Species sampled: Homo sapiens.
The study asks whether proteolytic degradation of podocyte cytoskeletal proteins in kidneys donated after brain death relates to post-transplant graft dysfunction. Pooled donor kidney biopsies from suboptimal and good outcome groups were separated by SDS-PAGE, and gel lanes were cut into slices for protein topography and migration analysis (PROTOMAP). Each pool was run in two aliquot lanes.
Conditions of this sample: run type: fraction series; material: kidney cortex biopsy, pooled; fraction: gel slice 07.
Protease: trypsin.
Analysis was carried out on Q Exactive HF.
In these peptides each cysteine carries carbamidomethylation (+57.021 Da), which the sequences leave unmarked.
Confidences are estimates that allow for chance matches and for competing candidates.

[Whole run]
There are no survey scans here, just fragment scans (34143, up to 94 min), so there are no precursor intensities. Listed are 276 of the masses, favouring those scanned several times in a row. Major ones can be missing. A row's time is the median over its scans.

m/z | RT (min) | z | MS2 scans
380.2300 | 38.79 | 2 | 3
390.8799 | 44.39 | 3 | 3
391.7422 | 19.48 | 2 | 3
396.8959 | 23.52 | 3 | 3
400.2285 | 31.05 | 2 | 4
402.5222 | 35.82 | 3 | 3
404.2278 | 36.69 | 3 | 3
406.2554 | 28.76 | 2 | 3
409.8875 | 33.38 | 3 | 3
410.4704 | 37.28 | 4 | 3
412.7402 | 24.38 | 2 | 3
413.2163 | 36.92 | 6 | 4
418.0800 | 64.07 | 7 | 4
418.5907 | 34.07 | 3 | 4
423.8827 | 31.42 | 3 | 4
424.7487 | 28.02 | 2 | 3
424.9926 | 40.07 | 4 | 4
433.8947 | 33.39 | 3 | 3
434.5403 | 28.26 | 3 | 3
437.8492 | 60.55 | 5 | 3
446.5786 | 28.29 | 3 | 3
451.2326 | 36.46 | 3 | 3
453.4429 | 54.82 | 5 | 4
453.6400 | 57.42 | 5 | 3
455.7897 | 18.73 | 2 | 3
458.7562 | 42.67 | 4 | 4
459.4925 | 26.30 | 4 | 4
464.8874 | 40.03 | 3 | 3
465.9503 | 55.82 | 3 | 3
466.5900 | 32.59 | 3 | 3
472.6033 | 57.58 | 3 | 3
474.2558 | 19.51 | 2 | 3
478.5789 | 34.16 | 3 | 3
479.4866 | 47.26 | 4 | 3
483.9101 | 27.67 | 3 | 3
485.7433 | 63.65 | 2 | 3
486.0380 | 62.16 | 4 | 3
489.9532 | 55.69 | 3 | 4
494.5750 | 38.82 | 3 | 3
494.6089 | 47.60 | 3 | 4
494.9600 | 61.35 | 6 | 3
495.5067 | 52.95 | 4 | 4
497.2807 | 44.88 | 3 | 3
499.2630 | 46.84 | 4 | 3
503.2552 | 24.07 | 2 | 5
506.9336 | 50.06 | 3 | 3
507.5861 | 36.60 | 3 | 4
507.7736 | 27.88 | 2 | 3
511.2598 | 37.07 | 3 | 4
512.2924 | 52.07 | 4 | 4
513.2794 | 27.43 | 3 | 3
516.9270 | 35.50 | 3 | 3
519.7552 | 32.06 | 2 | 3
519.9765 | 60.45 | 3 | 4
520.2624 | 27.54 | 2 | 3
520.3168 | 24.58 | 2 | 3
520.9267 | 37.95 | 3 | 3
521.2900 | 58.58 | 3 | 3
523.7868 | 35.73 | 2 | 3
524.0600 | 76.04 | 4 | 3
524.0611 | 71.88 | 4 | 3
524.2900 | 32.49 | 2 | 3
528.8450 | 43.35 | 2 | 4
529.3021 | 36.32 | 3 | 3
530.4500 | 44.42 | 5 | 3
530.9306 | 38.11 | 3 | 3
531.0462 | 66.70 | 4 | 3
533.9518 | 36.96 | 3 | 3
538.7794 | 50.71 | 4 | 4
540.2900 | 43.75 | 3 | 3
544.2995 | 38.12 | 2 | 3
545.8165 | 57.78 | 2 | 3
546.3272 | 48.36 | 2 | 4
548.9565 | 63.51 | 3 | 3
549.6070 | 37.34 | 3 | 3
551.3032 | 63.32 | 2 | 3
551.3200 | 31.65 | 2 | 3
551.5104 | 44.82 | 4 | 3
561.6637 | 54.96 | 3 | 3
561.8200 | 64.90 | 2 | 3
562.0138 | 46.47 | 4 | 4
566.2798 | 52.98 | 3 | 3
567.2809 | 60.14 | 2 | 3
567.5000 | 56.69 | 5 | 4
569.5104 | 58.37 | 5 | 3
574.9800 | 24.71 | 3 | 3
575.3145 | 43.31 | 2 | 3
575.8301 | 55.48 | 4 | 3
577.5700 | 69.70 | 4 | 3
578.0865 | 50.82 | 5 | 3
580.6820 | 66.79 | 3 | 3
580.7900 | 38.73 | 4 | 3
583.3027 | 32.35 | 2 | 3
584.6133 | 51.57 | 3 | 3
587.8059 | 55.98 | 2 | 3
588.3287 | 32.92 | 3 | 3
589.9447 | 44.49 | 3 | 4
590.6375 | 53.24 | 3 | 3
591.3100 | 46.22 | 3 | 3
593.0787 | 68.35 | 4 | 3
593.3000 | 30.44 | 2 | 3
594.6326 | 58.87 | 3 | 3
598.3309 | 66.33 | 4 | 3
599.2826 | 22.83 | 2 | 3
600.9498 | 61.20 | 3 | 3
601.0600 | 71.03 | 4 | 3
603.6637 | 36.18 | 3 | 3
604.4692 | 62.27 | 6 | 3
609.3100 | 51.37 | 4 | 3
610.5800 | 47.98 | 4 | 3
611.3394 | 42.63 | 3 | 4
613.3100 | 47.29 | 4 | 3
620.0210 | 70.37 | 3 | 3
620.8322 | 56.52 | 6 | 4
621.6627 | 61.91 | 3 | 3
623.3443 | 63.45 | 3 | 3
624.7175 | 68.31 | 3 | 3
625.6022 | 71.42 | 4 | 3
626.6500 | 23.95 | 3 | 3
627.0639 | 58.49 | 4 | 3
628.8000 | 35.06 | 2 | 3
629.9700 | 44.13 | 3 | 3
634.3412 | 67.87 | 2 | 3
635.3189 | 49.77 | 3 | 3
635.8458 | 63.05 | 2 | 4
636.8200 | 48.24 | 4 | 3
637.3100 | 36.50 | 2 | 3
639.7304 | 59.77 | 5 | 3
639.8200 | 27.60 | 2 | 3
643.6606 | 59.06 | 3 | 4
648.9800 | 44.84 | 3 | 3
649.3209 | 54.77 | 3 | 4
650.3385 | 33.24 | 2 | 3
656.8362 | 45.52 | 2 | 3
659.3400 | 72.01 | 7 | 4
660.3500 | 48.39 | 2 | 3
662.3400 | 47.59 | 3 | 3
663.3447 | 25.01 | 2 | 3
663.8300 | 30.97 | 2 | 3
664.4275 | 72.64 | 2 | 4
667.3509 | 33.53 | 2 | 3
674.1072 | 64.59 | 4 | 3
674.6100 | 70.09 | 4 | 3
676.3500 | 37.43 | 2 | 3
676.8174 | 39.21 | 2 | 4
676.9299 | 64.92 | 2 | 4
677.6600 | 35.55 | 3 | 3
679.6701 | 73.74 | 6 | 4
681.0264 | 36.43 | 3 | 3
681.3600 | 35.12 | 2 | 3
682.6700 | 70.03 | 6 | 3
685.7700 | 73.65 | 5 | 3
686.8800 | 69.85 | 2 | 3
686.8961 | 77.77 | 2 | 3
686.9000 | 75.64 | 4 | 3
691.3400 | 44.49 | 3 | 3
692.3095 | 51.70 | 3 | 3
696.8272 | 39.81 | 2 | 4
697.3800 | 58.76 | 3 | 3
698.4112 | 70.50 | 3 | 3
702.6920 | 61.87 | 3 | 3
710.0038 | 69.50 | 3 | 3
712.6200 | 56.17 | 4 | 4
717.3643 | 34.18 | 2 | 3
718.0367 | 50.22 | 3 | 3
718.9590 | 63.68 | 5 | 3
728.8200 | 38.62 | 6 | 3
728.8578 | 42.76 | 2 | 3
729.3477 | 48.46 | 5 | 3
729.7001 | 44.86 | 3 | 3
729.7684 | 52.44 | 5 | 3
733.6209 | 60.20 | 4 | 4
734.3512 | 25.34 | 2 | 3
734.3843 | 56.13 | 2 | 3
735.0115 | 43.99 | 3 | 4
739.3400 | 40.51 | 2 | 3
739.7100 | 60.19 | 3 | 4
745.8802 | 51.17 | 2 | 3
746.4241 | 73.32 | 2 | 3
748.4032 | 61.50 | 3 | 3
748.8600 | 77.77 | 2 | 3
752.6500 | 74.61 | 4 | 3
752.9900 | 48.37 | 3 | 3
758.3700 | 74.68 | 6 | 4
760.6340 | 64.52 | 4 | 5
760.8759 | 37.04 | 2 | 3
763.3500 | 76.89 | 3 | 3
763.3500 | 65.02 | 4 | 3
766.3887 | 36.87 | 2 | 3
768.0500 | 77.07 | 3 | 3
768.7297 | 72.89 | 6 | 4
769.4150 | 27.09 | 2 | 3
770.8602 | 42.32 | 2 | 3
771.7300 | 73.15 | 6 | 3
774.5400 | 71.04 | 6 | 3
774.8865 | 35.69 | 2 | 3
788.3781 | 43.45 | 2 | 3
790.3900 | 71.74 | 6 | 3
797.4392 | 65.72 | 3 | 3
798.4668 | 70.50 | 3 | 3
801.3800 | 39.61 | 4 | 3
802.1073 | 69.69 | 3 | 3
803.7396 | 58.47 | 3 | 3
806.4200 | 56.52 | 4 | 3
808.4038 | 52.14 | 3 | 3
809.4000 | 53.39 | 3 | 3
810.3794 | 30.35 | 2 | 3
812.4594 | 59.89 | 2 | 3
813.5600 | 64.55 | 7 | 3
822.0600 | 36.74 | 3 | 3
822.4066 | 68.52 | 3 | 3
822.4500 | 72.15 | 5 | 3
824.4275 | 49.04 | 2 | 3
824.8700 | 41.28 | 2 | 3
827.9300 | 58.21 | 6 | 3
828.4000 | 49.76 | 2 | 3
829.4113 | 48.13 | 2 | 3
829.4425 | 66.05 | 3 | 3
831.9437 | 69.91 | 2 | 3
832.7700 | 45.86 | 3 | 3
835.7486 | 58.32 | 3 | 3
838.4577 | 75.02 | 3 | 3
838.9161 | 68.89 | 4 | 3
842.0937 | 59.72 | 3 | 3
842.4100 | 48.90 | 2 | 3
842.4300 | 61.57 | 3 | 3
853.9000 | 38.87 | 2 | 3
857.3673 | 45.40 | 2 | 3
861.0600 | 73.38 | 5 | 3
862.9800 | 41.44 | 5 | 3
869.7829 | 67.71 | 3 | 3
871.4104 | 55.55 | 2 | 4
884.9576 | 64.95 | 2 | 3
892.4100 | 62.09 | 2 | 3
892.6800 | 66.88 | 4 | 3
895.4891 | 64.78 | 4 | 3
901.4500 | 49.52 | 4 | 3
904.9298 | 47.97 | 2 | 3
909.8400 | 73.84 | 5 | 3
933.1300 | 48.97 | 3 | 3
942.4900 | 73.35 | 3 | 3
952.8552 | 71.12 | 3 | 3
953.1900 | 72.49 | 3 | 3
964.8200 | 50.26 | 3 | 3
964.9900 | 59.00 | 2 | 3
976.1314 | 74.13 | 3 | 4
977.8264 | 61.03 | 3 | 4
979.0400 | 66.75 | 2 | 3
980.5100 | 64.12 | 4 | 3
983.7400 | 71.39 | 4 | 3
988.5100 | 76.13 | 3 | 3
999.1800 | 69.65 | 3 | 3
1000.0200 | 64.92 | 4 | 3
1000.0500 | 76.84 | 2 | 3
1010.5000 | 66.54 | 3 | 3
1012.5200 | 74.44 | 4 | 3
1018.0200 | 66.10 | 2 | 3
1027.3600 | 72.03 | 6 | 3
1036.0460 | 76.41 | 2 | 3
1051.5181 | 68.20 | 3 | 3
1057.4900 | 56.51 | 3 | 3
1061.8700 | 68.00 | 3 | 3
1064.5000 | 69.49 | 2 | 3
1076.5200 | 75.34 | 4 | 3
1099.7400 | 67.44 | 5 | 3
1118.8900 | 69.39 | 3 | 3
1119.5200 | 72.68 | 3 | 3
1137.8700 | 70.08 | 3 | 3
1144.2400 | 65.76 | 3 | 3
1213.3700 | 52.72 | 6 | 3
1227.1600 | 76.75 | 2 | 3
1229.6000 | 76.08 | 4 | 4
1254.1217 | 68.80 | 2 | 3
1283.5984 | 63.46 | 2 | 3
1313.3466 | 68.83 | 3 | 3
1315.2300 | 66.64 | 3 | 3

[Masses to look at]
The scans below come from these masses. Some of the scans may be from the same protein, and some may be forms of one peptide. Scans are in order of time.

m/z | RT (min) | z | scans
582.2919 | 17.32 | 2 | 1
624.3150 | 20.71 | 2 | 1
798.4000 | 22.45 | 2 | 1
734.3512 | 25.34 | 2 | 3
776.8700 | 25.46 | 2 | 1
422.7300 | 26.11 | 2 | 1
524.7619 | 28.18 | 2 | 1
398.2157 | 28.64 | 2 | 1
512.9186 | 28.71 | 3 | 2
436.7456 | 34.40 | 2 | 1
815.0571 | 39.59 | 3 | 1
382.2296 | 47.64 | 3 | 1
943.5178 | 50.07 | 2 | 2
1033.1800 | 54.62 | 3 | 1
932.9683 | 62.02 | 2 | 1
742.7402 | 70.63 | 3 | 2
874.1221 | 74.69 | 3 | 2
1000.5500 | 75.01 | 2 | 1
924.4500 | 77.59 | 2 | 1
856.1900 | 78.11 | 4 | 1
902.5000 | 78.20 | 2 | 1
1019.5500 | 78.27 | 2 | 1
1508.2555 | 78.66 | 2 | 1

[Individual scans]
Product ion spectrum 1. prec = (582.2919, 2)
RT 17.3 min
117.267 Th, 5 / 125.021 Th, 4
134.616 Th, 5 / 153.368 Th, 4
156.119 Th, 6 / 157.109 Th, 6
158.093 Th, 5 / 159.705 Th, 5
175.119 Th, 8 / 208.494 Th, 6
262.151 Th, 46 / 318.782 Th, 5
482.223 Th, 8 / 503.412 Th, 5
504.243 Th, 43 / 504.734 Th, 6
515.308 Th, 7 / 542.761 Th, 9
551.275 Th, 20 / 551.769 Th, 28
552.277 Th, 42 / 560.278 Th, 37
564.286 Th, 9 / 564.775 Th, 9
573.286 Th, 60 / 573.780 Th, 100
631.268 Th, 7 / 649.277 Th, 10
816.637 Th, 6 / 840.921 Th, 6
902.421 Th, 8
Matched peaks: 157.109 y1-H2O, 158.093 y1-NH3, 175.119 y1, 262.151 y2, 515.308 b4, 573.286 p-H2O++, 573.780 p-NH3++, 631.268 y5-H2O, 649.277 y5, 902.421 b7
Top candidate: TTRREEESR (prob. 0.90)

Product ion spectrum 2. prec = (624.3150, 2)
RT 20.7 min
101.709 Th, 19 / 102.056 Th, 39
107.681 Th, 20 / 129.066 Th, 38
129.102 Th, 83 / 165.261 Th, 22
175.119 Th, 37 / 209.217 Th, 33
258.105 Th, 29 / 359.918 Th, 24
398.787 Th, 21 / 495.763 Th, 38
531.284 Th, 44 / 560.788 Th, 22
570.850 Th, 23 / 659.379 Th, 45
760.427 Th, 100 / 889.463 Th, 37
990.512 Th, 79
Matched peaks: 102.056 E immonium, 129.066 b2, 175.119 y1, 258.105 b3, 495.763 y8++, 531.284 y4, 659.379 y5, 760.427 y6, 889.463 y7, 990.512 y8
Top candidate: GAETETKVQER (prob. 0.99)

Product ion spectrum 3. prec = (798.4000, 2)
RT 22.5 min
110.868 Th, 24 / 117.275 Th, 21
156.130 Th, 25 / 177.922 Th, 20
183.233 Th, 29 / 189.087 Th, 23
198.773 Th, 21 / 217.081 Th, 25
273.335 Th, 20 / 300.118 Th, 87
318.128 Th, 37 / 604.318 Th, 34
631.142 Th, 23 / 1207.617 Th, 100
Matched peaks: 189.087 a2, 217.081 b2, 300.118 b3-H2O, 318.128 b3, 604.318 y10++, 1207.617 y10
Top candidate: SETAPDSYKVQDKK (prob. 0.60); alternatively anything else (prob. 0.40)

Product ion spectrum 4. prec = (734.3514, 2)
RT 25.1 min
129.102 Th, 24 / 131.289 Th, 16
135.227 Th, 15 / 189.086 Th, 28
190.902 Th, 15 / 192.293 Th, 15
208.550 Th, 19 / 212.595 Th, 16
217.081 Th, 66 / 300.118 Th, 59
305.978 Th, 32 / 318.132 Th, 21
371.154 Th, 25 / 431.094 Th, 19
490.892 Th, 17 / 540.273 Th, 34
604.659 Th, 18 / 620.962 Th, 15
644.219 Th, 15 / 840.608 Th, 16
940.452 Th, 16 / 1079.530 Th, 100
Matched peaks: 129.102 y1-H2O, 189.086 a2, 217.081 b2, 300.118 b3-H2O, 318.132 b3, 371.154 b4-H2O, 540.273 y9++, 1079.530 y9
Top candidate: SETAPDSYKVQDK (prob. 0.90)

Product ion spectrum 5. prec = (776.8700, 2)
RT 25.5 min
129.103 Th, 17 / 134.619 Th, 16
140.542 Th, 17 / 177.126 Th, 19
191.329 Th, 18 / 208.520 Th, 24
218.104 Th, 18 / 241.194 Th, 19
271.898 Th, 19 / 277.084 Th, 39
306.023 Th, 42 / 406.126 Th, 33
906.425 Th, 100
Matched peaks: 129.103 y1-H2O, 277.084 b2, 406.126 b3, 906.425 y9
Top candidate: M(+15.99)EEIKPASASCVSK (prob. 0.60); alternatively anything else (prob. 0.40)

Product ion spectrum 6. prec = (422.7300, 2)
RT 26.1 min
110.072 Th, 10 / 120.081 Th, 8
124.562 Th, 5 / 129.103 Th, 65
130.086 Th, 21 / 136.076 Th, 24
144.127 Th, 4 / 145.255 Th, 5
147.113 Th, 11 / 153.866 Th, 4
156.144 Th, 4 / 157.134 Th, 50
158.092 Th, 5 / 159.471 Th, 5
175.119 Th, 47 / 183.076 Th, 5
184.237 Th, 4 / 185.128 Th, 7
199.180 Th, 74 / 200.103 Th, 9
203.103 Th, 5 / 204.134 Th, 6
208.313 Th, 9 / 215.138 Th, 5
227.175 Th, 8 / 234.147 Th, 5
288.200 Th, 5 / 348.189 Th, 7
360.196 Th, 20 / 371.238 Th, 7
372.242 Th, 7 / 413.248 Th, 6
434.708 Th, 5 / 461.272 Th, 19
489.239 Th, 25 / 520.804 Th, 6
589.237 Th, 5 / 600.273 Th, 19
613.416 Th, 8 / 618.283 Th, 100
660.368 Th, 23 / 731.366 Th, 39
Matched peaks: 158.092 y1-NH3, 175.119 y1, 199.180 a2, 227.175 b2, 360.196 y3, 489.239 y4, 600.273 y5-H2O, 618.283 y5, 731.366 y6
Top candidate: LLEEANR (prob. 0.98)

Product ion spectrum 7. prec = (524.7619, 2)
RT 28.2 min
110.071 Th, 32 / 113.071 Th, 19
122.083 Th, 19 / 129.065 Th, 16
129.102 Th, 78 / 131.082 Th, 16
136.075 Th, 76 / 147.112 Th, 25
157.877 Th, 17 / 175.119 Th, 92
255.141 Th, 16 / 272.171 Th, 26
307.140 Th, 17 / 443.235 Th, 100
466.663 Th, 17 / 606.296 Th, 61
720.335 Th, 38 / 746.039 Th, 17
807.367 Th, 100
Matched peaks: 129.065 b2, 136.075 Y immonium, 175.119 y1, 255.141 y2-NH3, 272.171 y2, 443.235 y4, 606.296 b6, 720.335 y6, 807.367 y7
Top candidate: AGLSNYGNPR (prob. 0.99)

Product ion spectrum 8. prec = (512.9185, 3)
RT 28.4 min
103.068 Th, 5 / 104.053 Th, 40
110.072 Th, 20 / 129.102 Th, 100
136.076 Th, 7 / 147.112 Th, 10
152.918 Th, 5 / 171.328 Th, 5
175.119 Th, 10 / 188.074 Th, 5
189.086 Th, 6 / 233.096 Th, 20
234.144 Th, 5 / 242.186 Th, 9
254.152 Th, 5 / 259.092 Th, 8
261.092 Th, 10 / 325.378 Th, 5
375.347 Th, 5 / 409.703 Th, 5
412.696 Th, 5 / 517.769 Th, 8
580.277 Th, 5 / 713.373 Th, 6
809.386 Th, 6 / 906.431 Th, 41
Matched peaks: 104.053 M immonium, 129.102 y1-H2O, 147.112 y1, 233.096 a2, 234.144 y2, 242.186 int. IK, 259.092 int. EE, 261.092 b2, 517.769 y10++, 580.277 y5, 809.386 y8, 906.431 y9
Top candidate: MEEIKPASASCVSK (prob. 0.99)

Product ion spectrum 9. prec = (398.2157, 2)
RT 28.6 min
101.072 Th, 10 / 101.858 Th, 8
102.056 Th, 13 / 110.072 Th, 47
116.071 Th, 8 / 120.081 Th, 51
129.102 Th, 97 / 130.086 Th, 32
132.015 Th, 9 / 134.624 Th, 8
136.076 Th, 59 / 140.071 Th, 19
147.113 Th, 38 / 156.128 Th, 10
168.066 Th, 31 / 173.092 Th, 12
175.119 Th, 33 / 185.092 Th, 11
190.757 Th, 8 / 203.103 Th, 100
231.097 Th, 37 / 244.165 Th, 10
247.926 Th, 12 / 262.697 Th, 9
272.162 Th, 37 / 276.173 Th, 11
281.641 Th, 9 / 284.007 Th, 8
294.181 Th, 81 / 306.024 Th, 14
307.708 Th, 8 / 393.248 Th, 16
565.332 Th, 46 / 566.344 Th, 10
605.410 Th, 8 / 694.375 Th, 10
Matched peaks: 102.056 E immonium, 120.081 F immonium, 129.102 y1-H2O, 130.086 y1-NH3, 147.113 y1, 173.092 int. TA, 203.103 a2, 231.097 b2, 272.162 int. TAV, 276.173 y2-H2O, 294.181 y2, 393.248 y3, 565.332 y5, 694.375 y6
Top candidate: TETAVFK (prob. 0.99)

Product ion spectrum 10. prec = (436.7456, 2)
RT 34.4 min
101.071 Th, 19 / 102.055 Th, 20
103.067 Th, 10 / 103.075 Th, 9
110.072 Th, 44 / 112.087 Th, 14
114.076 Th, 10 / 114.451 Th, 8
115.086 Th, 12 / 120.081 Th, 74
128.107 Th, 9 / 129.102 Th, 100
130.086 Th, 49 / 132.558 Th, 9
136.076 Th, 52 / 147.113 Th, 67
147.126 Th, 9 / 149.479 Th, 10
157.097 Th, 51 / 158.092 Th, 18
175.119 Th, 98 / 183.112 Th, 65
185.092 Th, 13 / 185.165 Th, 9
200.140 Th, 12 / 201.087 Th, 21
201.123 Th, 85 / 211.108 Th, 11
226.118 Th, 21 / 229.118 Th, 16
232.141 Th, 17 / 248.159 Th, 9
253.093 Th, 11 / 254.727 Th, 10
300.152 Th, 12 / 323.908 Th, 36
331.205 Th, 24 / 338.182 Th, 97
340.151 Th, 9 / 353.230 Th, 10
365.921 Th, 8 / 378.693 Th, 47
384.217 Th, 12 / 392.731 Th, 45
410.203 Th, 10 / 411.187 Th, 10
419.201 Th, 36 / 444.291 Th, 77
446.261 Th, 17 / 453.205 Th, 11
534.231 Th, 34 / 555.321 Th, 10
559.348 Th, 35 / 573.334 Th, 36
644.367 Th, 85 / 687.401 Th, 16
Matched peaks: 102.055 a1, 112.087 R-NH3 immonium, 158.092 y1-NH3, 175.119 y1, 201.123 a2, 211.108 b2-H2O, 229.118 b2, 232.141 y2, 300.152 b3, 331.205 y3, 411.187 b4-H2O, 444.291 y4, 555.321 y5-H2O, 573.334 y5, 644.367 y6
Top candidate: EVAELVGR (prob. 0.99)

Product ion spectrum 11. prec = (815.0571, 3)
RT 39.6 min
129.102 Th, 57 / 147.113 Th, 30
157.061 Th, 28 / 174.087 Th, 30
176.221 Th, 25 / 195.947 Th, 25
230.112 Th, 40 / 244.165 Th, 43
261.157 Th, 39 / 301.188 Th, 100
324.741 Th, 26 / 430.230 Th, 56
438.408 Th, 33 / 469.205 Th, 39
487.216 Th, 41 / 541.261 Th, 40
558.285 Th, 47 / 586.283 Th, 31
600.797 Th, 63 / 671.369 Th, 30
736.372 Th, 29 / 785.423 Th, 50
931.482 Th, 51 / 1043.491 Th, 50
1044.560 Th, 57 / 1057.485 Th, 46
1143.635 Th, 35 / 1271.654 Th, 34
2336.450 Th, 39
Matched peaks: 129.102 y1-H2O, 147.113 y1, 174.087 a2, 230.112 b4++, 244.165 y2, 301.188 y3, 430.230 y4, 541.261 y5-NH3, 558.285 y5, 600.797 b10++, 671.369 y6, 785.423 y7, 1043.491 y9, 1057.485 y18++
Top candidate: NSKEERIDLDAEEENIQEGPK (prob. 0.99)
Likely co-fragmented peptide: TGAEGAVLDEAKNINK, charge 2, m/z 815.43; its peaks: 261.157 y2, 487.216 b6, 586.283 b7, 931.482 y8, 1044.560 y9, 1143.635 y10

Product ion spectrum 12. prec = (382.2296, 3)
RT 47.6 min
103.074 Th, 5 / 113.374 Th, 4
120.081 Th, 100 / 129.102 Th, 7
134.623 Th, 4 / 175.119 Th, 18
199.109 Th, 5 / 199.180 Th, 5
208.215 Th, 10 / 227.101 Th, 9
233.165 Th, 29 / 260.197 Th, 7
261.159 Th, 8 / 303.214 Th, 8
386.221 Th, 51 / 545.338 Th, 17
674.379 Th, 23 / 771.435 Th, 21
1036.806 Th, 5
Matched peaks: 120.081 F immonium, 175.119 y1, 199.109 int. PE-CO, 227.101 int. PE, 233.165 a2, 261.159 b2, 303.214 y2, 386.221 y6++, 545.338 y4, 674.379 y5, 771.435 y6
Top candidate: FLLPELEKR (prob. 0.99)

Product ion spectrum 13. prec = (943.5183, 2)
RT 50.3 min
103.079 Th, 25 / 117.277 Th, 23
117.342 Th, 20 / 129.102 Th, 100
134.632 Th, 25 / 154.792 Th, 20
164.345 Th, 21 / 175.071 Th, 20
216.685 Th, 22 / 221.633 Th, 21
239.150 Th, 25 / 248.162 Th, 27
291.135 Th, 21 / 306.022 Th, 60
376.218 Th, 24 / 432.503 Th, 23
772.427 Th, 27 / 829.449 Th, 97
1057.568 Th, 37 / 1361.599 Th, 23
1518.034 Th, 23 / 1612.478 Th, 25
Matched peaks: 129.102 y1-H2O, 239.150 b2-H2O, 248.162 y2, 376.218 y3, 772.427 y6, 829.449 y7, 1057.568 b10
Top candidate: KQFGAQANVIGPWIQTK (prob. 0.90)

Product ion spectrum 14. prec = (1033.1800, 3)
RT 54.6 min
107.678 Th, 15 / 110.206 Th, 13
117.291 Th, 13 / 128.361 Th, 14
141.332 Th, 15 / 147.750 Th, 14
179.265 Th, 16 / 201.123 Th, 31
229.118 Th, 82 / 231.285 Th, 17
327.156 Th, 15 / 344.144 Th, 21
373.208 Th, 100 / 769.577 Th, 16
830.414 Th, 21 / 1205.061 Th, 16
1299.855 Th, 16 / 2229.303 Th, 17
Matched peaks: 201.123 a2, 229.118 b2, 344.144 int. DLD, 373.208 y3, 830.414 y7
Top candidate: IDLDAEEENIQEGPKETIEIETQVPEK isolated at M+1 (prob. 0.55); alternatively anything else (prob. 0.45)

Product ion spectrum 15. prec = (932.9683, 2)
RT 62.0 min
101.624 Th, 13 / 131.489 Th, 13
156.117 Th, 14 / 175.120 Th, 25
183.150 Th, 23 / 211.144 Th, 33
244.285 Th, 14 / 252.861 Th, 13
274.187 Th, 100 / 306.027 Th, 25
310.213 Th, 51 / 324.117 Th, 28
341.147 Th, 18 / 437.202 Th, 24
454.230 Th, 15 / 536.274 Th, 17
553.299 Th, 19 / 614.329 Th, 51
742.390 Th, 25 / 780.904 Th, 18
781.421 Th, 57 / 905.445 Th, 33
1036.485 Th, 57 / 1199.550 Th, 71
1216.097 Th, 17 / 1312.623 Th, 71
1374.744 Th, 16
Matched peaks: 175.120 y1, 183.150 int. PL-CO, 211.144 int. PL, 274.187 y2, 310.213 int. PLV, 324.117 b3-NH3, 341.147 b3, 437.202 b4-NH3, 454.230 b4, 536.274 b5-NH3, 553.299 b5, 614.329 y5, 742.390 y7, 905.445 y8, 1036.485 y9, 1199.550 y10, 1312.623 y11
Top candidate: QDPLVLYMYGAPQDVR (prob. 0.99)

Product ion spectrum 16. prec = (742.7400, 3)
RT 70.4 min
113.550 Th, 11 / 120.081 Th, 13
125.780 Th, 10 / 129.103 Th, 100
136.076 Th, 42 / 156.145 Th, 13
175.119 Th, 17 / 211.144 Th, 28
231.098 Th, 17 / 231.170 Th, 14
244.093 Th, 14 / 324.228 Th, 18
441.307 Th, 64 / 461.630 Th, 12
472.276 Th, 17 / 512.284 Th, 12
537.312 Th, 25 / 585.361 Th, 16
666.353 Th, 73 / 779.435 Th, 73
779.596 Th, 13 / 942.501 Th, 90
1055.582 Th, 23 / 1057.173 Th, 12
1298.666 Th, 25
Matched peaks: 136.076 Y immonium, 175.119 y1, 231.098 b2, 244.093 int. DQ, 472.276 b4, 537.312 y4, 585.361 b5, 666.353 y5, 779.435 y6, 942.501 y7, 1055.582 y8, 1298.666 y10
Top candidate: TEKLLETIDQLYLEYAKR (prob. 0.99)

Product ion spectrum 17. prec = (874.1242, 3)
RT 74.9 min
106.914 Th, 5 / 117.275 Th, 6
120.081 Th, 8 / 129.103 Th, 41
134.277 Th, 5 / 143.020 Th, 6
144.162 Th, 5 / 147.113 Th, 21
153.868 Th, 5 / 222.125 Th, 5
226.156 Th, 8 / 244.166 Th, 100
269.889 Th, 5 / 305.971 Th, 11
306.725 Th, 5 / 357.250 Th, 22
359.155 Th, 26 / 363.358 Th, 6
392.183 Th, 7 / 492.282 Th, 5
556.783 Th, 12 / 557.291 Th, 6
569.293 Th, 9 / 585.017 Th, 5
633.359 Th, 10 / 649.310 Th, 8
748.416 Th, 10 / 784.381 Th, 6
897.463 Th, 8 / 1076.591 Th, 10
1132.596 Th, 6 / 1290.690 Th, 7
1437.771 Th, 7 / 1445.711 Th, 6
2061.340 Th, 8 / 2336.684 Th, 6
Matched peaks: 120.081 F immonium, 129.103 y1-H2O, 147.113 y1, 226.156 y2-H2O, 244.166 y2, 357.250 y3, 359.155 b3, 392.183 int. YLD, 556.783 b10++, 569.293 b5, 748.416 y6, 784.381 b7, 897.463 b8, 1076.591 y9, 1290.690 y11, 1437.771 y12, 1445.711 b13
Top candidate: KDDPLTNLNTAFDVAEKYLDIPK (prob. 0.99)

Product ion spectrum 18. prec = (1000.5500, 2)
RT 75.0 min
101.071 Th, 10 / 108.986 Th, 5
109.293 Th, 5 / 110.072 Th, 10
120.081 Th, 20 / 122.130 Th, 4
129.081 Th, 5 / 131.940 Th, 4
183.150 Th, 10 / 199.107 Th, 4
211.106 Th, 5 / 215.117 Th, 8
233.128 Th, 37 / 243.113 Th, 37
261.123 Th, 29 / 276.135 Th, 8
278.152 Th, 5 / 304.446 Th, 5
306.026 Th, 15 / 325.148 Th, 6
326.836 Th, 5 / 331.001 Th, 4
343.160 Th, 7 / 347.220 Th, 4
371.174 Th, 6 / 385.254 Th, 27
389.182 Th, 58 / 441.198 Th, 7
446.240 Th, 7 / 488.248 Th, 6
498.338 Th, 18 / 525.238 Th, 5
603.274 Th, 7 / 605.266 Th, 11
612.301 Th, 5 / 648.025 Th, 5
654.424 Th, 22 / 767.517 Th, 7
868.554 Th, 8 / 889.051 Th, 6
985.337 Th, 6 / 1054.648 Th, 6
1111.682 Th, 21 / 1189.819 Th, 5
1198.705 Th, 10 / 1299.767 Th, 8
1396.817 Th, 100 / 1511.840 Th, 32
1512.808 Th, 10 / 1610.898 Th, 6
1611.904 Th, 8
Matched peaks: none
Top candidate: unknown

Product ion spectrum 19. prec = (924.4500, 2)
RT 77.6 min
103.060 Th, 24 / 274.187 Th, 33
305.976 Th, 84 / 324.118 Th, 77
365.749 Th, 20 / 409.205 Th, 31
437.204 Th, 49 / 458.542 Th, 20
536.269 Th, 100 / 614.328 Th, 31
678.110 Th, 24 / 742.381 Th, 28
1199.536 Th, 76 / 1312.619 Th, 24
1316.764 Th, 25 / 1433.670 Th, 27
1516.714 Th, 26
Relative to scan 15, this peptide measures about 17.04 Da lighter. The peaks in common include that scan's y2, y5, y7, y10 and y11. Moved by the same mass: that scan's b3 to 324.118, b4 to 437.204, b5 to 536.269.
Matched peaks: 274.187 y2, 324.118 b3, 409.205 a4, 437.204 b4, 536.269 b5, 614.328 y5, 742.381 y7, 1199.536 y10, 1312.619 y11
Top candidate: (-17.03)-QDPLVLYMYGAPQDVR (prob. 0.90)

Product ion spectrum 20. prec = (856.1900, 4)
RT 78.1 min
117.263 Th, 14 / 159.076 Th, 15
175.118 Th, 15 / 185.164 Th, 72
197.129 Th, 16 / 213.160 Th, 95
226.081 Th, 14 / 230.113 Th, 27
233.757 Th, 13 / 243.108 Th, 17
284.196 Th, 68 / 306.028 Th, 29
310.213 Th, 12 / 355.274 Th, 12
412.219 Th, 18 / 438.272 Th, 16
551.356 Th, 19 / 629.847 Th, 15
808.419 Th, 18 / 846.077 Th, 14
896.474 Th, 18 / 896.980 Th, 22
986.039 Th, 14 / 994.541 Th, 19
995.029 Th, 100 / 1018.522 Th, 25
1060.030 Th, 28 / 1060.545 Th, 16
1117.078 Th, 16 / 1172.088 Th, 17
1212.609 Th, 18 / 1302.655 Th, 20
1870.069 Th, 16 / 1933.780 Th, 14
Matched peaks: 175.118 y1, 185.164 a2, 213.160 b2, 284.196 b3, 629.847 y10++, 1018.522 y16++, 1212.609 y19++
Top candidate: VLAVNQENEQLM(+15.99)EDYEKLASDLLEWIRR isolated at M+1 (prob. 0.75); alternatively VLAVN(+0.98)QENEQLM(+15.99)EDYEKLASDLLEWIRR (prob. 0.05); alternatively VLAVNQEN(+0.98)EQLM(+15.99)EDYEKLASDLLEWIRR (prob. 0.05); alternatively anything else (prob. 0.15)

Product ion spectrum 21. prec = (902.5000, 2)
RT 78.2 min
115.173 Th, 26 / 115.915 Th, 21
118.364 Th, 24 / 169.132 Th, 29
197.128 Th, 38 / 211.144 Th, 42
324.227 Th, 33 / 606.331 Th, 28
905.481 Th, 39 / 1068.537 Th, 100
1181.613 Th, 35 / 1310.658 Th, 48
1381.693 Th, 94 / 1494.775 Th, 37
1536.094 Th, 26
Matched peaks: 169.132 a2, 197.128 b2, 211.144 int. PL, 324.227 int. PLL, 606.331 y5, 905.481 y8, 1068.537 y9, 1181.613 y10, 1310.658 y11, 1381.693 y12, 1494.775 y13
Top candidate: VPLLAEIYGIEGNIFR (prob. 0.99)

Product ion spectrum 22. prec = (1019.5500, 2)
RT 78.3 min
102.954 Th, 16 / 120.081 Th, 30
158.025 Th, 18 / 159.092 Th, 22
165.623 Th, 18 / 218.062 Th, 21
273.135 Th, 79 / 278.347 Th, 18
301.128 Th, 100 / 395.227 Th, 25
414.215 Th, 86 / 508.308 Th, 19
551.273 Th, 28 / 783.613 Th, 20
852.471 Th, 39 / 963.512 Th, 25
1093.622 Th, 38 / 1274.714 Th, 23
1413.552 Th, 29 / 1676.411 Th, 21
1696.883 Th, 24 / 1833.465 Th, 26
Matched peaks: 120.081 F immonium, 159.092 W immonium, 273.135 a2, 301.128 b2, 395.227 y3, 414.215 b3, 508.308 y4, 852.471 y8, 963.512 y9-NH3, 1093.622 y10
Top candidate: NWLSSWAVLQGSSLLFTK isolated at M+1 (prob. 0.90)

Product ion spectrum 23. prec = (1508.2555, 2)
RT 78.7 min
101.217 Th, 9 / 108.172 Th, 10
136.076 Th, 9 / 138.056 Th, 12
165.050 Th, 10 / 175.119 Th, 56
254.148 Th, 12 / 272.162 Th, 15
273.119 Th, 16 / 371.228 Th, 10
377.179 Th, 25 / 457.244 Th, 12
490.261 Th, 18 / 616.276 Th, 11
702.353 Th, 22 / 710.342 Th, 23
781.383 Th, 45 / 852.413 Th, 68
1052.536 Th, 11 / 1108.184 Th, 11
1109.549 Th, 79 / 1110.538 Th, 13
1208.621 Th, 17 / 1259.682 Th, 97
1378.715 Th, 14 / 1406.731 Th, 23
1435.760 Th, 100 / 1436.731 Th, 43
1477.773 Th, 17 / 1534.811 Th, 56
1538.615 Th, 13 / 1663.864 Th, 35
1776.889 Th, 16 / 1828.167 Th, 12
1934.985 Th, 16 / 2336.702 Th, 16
Matched peaks: 136.076 Y immonium, 175.119 y1, 254.148 int. SAL-H2O, 272.162 int. SAL, 273.119 b3, 371.228 int. SALV, 377.179 y3, 457.244 b5, 490.261 y4, 710.342 y6, 781.383 y7, 852.413 y8, 1052.536 y10, 1109.549 y11, 1208.621 y12, 1378.715 y14, 1406.731 y29-H2O++, 1435.760 y15, 1534.811 y16, 1663.864 y17, 1934.985 y20
Top candidate: GQSALVGSSYMSALEVGGLVGSIAAGYLSDR (prob. 0.99)

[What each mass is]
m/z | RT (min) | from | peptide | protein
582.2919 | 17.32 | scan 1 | TTRREEESR | MAP7
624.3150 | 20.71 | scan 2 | GAETETKVQER | FGD4
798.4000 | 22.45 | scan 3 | SETAPDSYKVQDKK (uncertain) | MAP7, if the peptide is right
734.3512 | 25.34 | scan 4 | SETAPDSYKVQDK | MAP7
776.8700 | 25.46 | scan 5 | M(+15.99)EEIKPASASCVSK (uncertain) | FGD4, if the peptide is right
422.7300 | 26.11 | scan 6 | LLEEANR | FGD4
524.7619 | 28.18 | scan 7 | AGLSNYGNPR | SLC37A4
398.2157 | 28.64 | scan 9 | TETAVFK | PPP6R3
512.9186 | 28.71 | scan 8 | MEEIKPASASCVSK | FGD4
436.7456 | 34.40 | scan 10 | EVAELVGR | NLRX1
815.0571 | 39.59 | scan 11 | NSKEERIDLDAEEENIQEGPK | SLC5A1
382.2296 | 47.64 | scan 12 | FLLPELEKR | FGD4 (or a close relative)
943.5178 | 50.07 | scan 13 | KQFGAQANVIGPWIQTK | ACTN1
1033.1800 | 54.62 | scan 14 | IDLDAEEENIQEGPKETIEIETQVPEK isolated at M+1 (uncertain) | SLC5A1, if the peptide is right
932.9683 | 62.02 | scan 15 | QDPLVLYMYGAPQDVR | FGD4
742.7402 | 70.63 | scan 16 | TEKLLETIDQLYLEYAKR | ACTN1
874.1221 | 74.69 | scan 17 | KDDPLTNLNTAFDVAEKYLDIPK | ACTN1
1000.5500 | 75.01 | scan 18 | unassigned | -
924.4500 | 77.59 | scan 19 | (-17.03)-QDPLVLYMYGAPQDVR | FGD4
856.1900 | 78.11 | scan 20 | VLAVNQENEQLM(+15.99)EDYEKLASDLLEWIRR isolated at M+1 (uncertain) | ACTN1
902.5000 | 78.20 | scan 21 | VPLLAEIYGIEGNIFR | GANC
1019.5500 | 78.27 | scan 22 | NWLSSWAVLQGSSLLFTK isolated at M+1 | ARHGAP12
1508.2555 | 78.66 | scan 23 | GQSALVGSSYMSALEVGGLVGSIAAGYLSDR | SLC37A4

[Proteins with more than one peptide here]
- Scans 1 and 4: 2 peptides of Ensconsin (MAP7, Q14244). These scans cover residues 20-32 and 524-532 of its 749 residues. Scan 3 may belong here too.
- Scans 2, 6, 8, 12, 15 and 19: 5 peptides of FYVE, RhoGEF and PH domain-containing protein 4 (FGD4, Q96M96). These scans cover residues 1-14, 171-181, 236-242, 267-275 and 669-684 of its 766 residues. 1 of the peptides could also come from a close relative. Scan 5 may belong here too.
- Scans 7 and 23: 2 peptides of Glucose-6-phosphate exchanger SLC37A4 (SLC37A4, O43826). These scans cover residues 256-286 and 291-300 of its 429 residues.
- Scans 13, 16, 17 and 20: 4 peptides of Alpha-actinin-1 (ACTN1, P12814). These scans cover residues 198-220, 265-292, 500-517 and 633-649 of its 892 residues.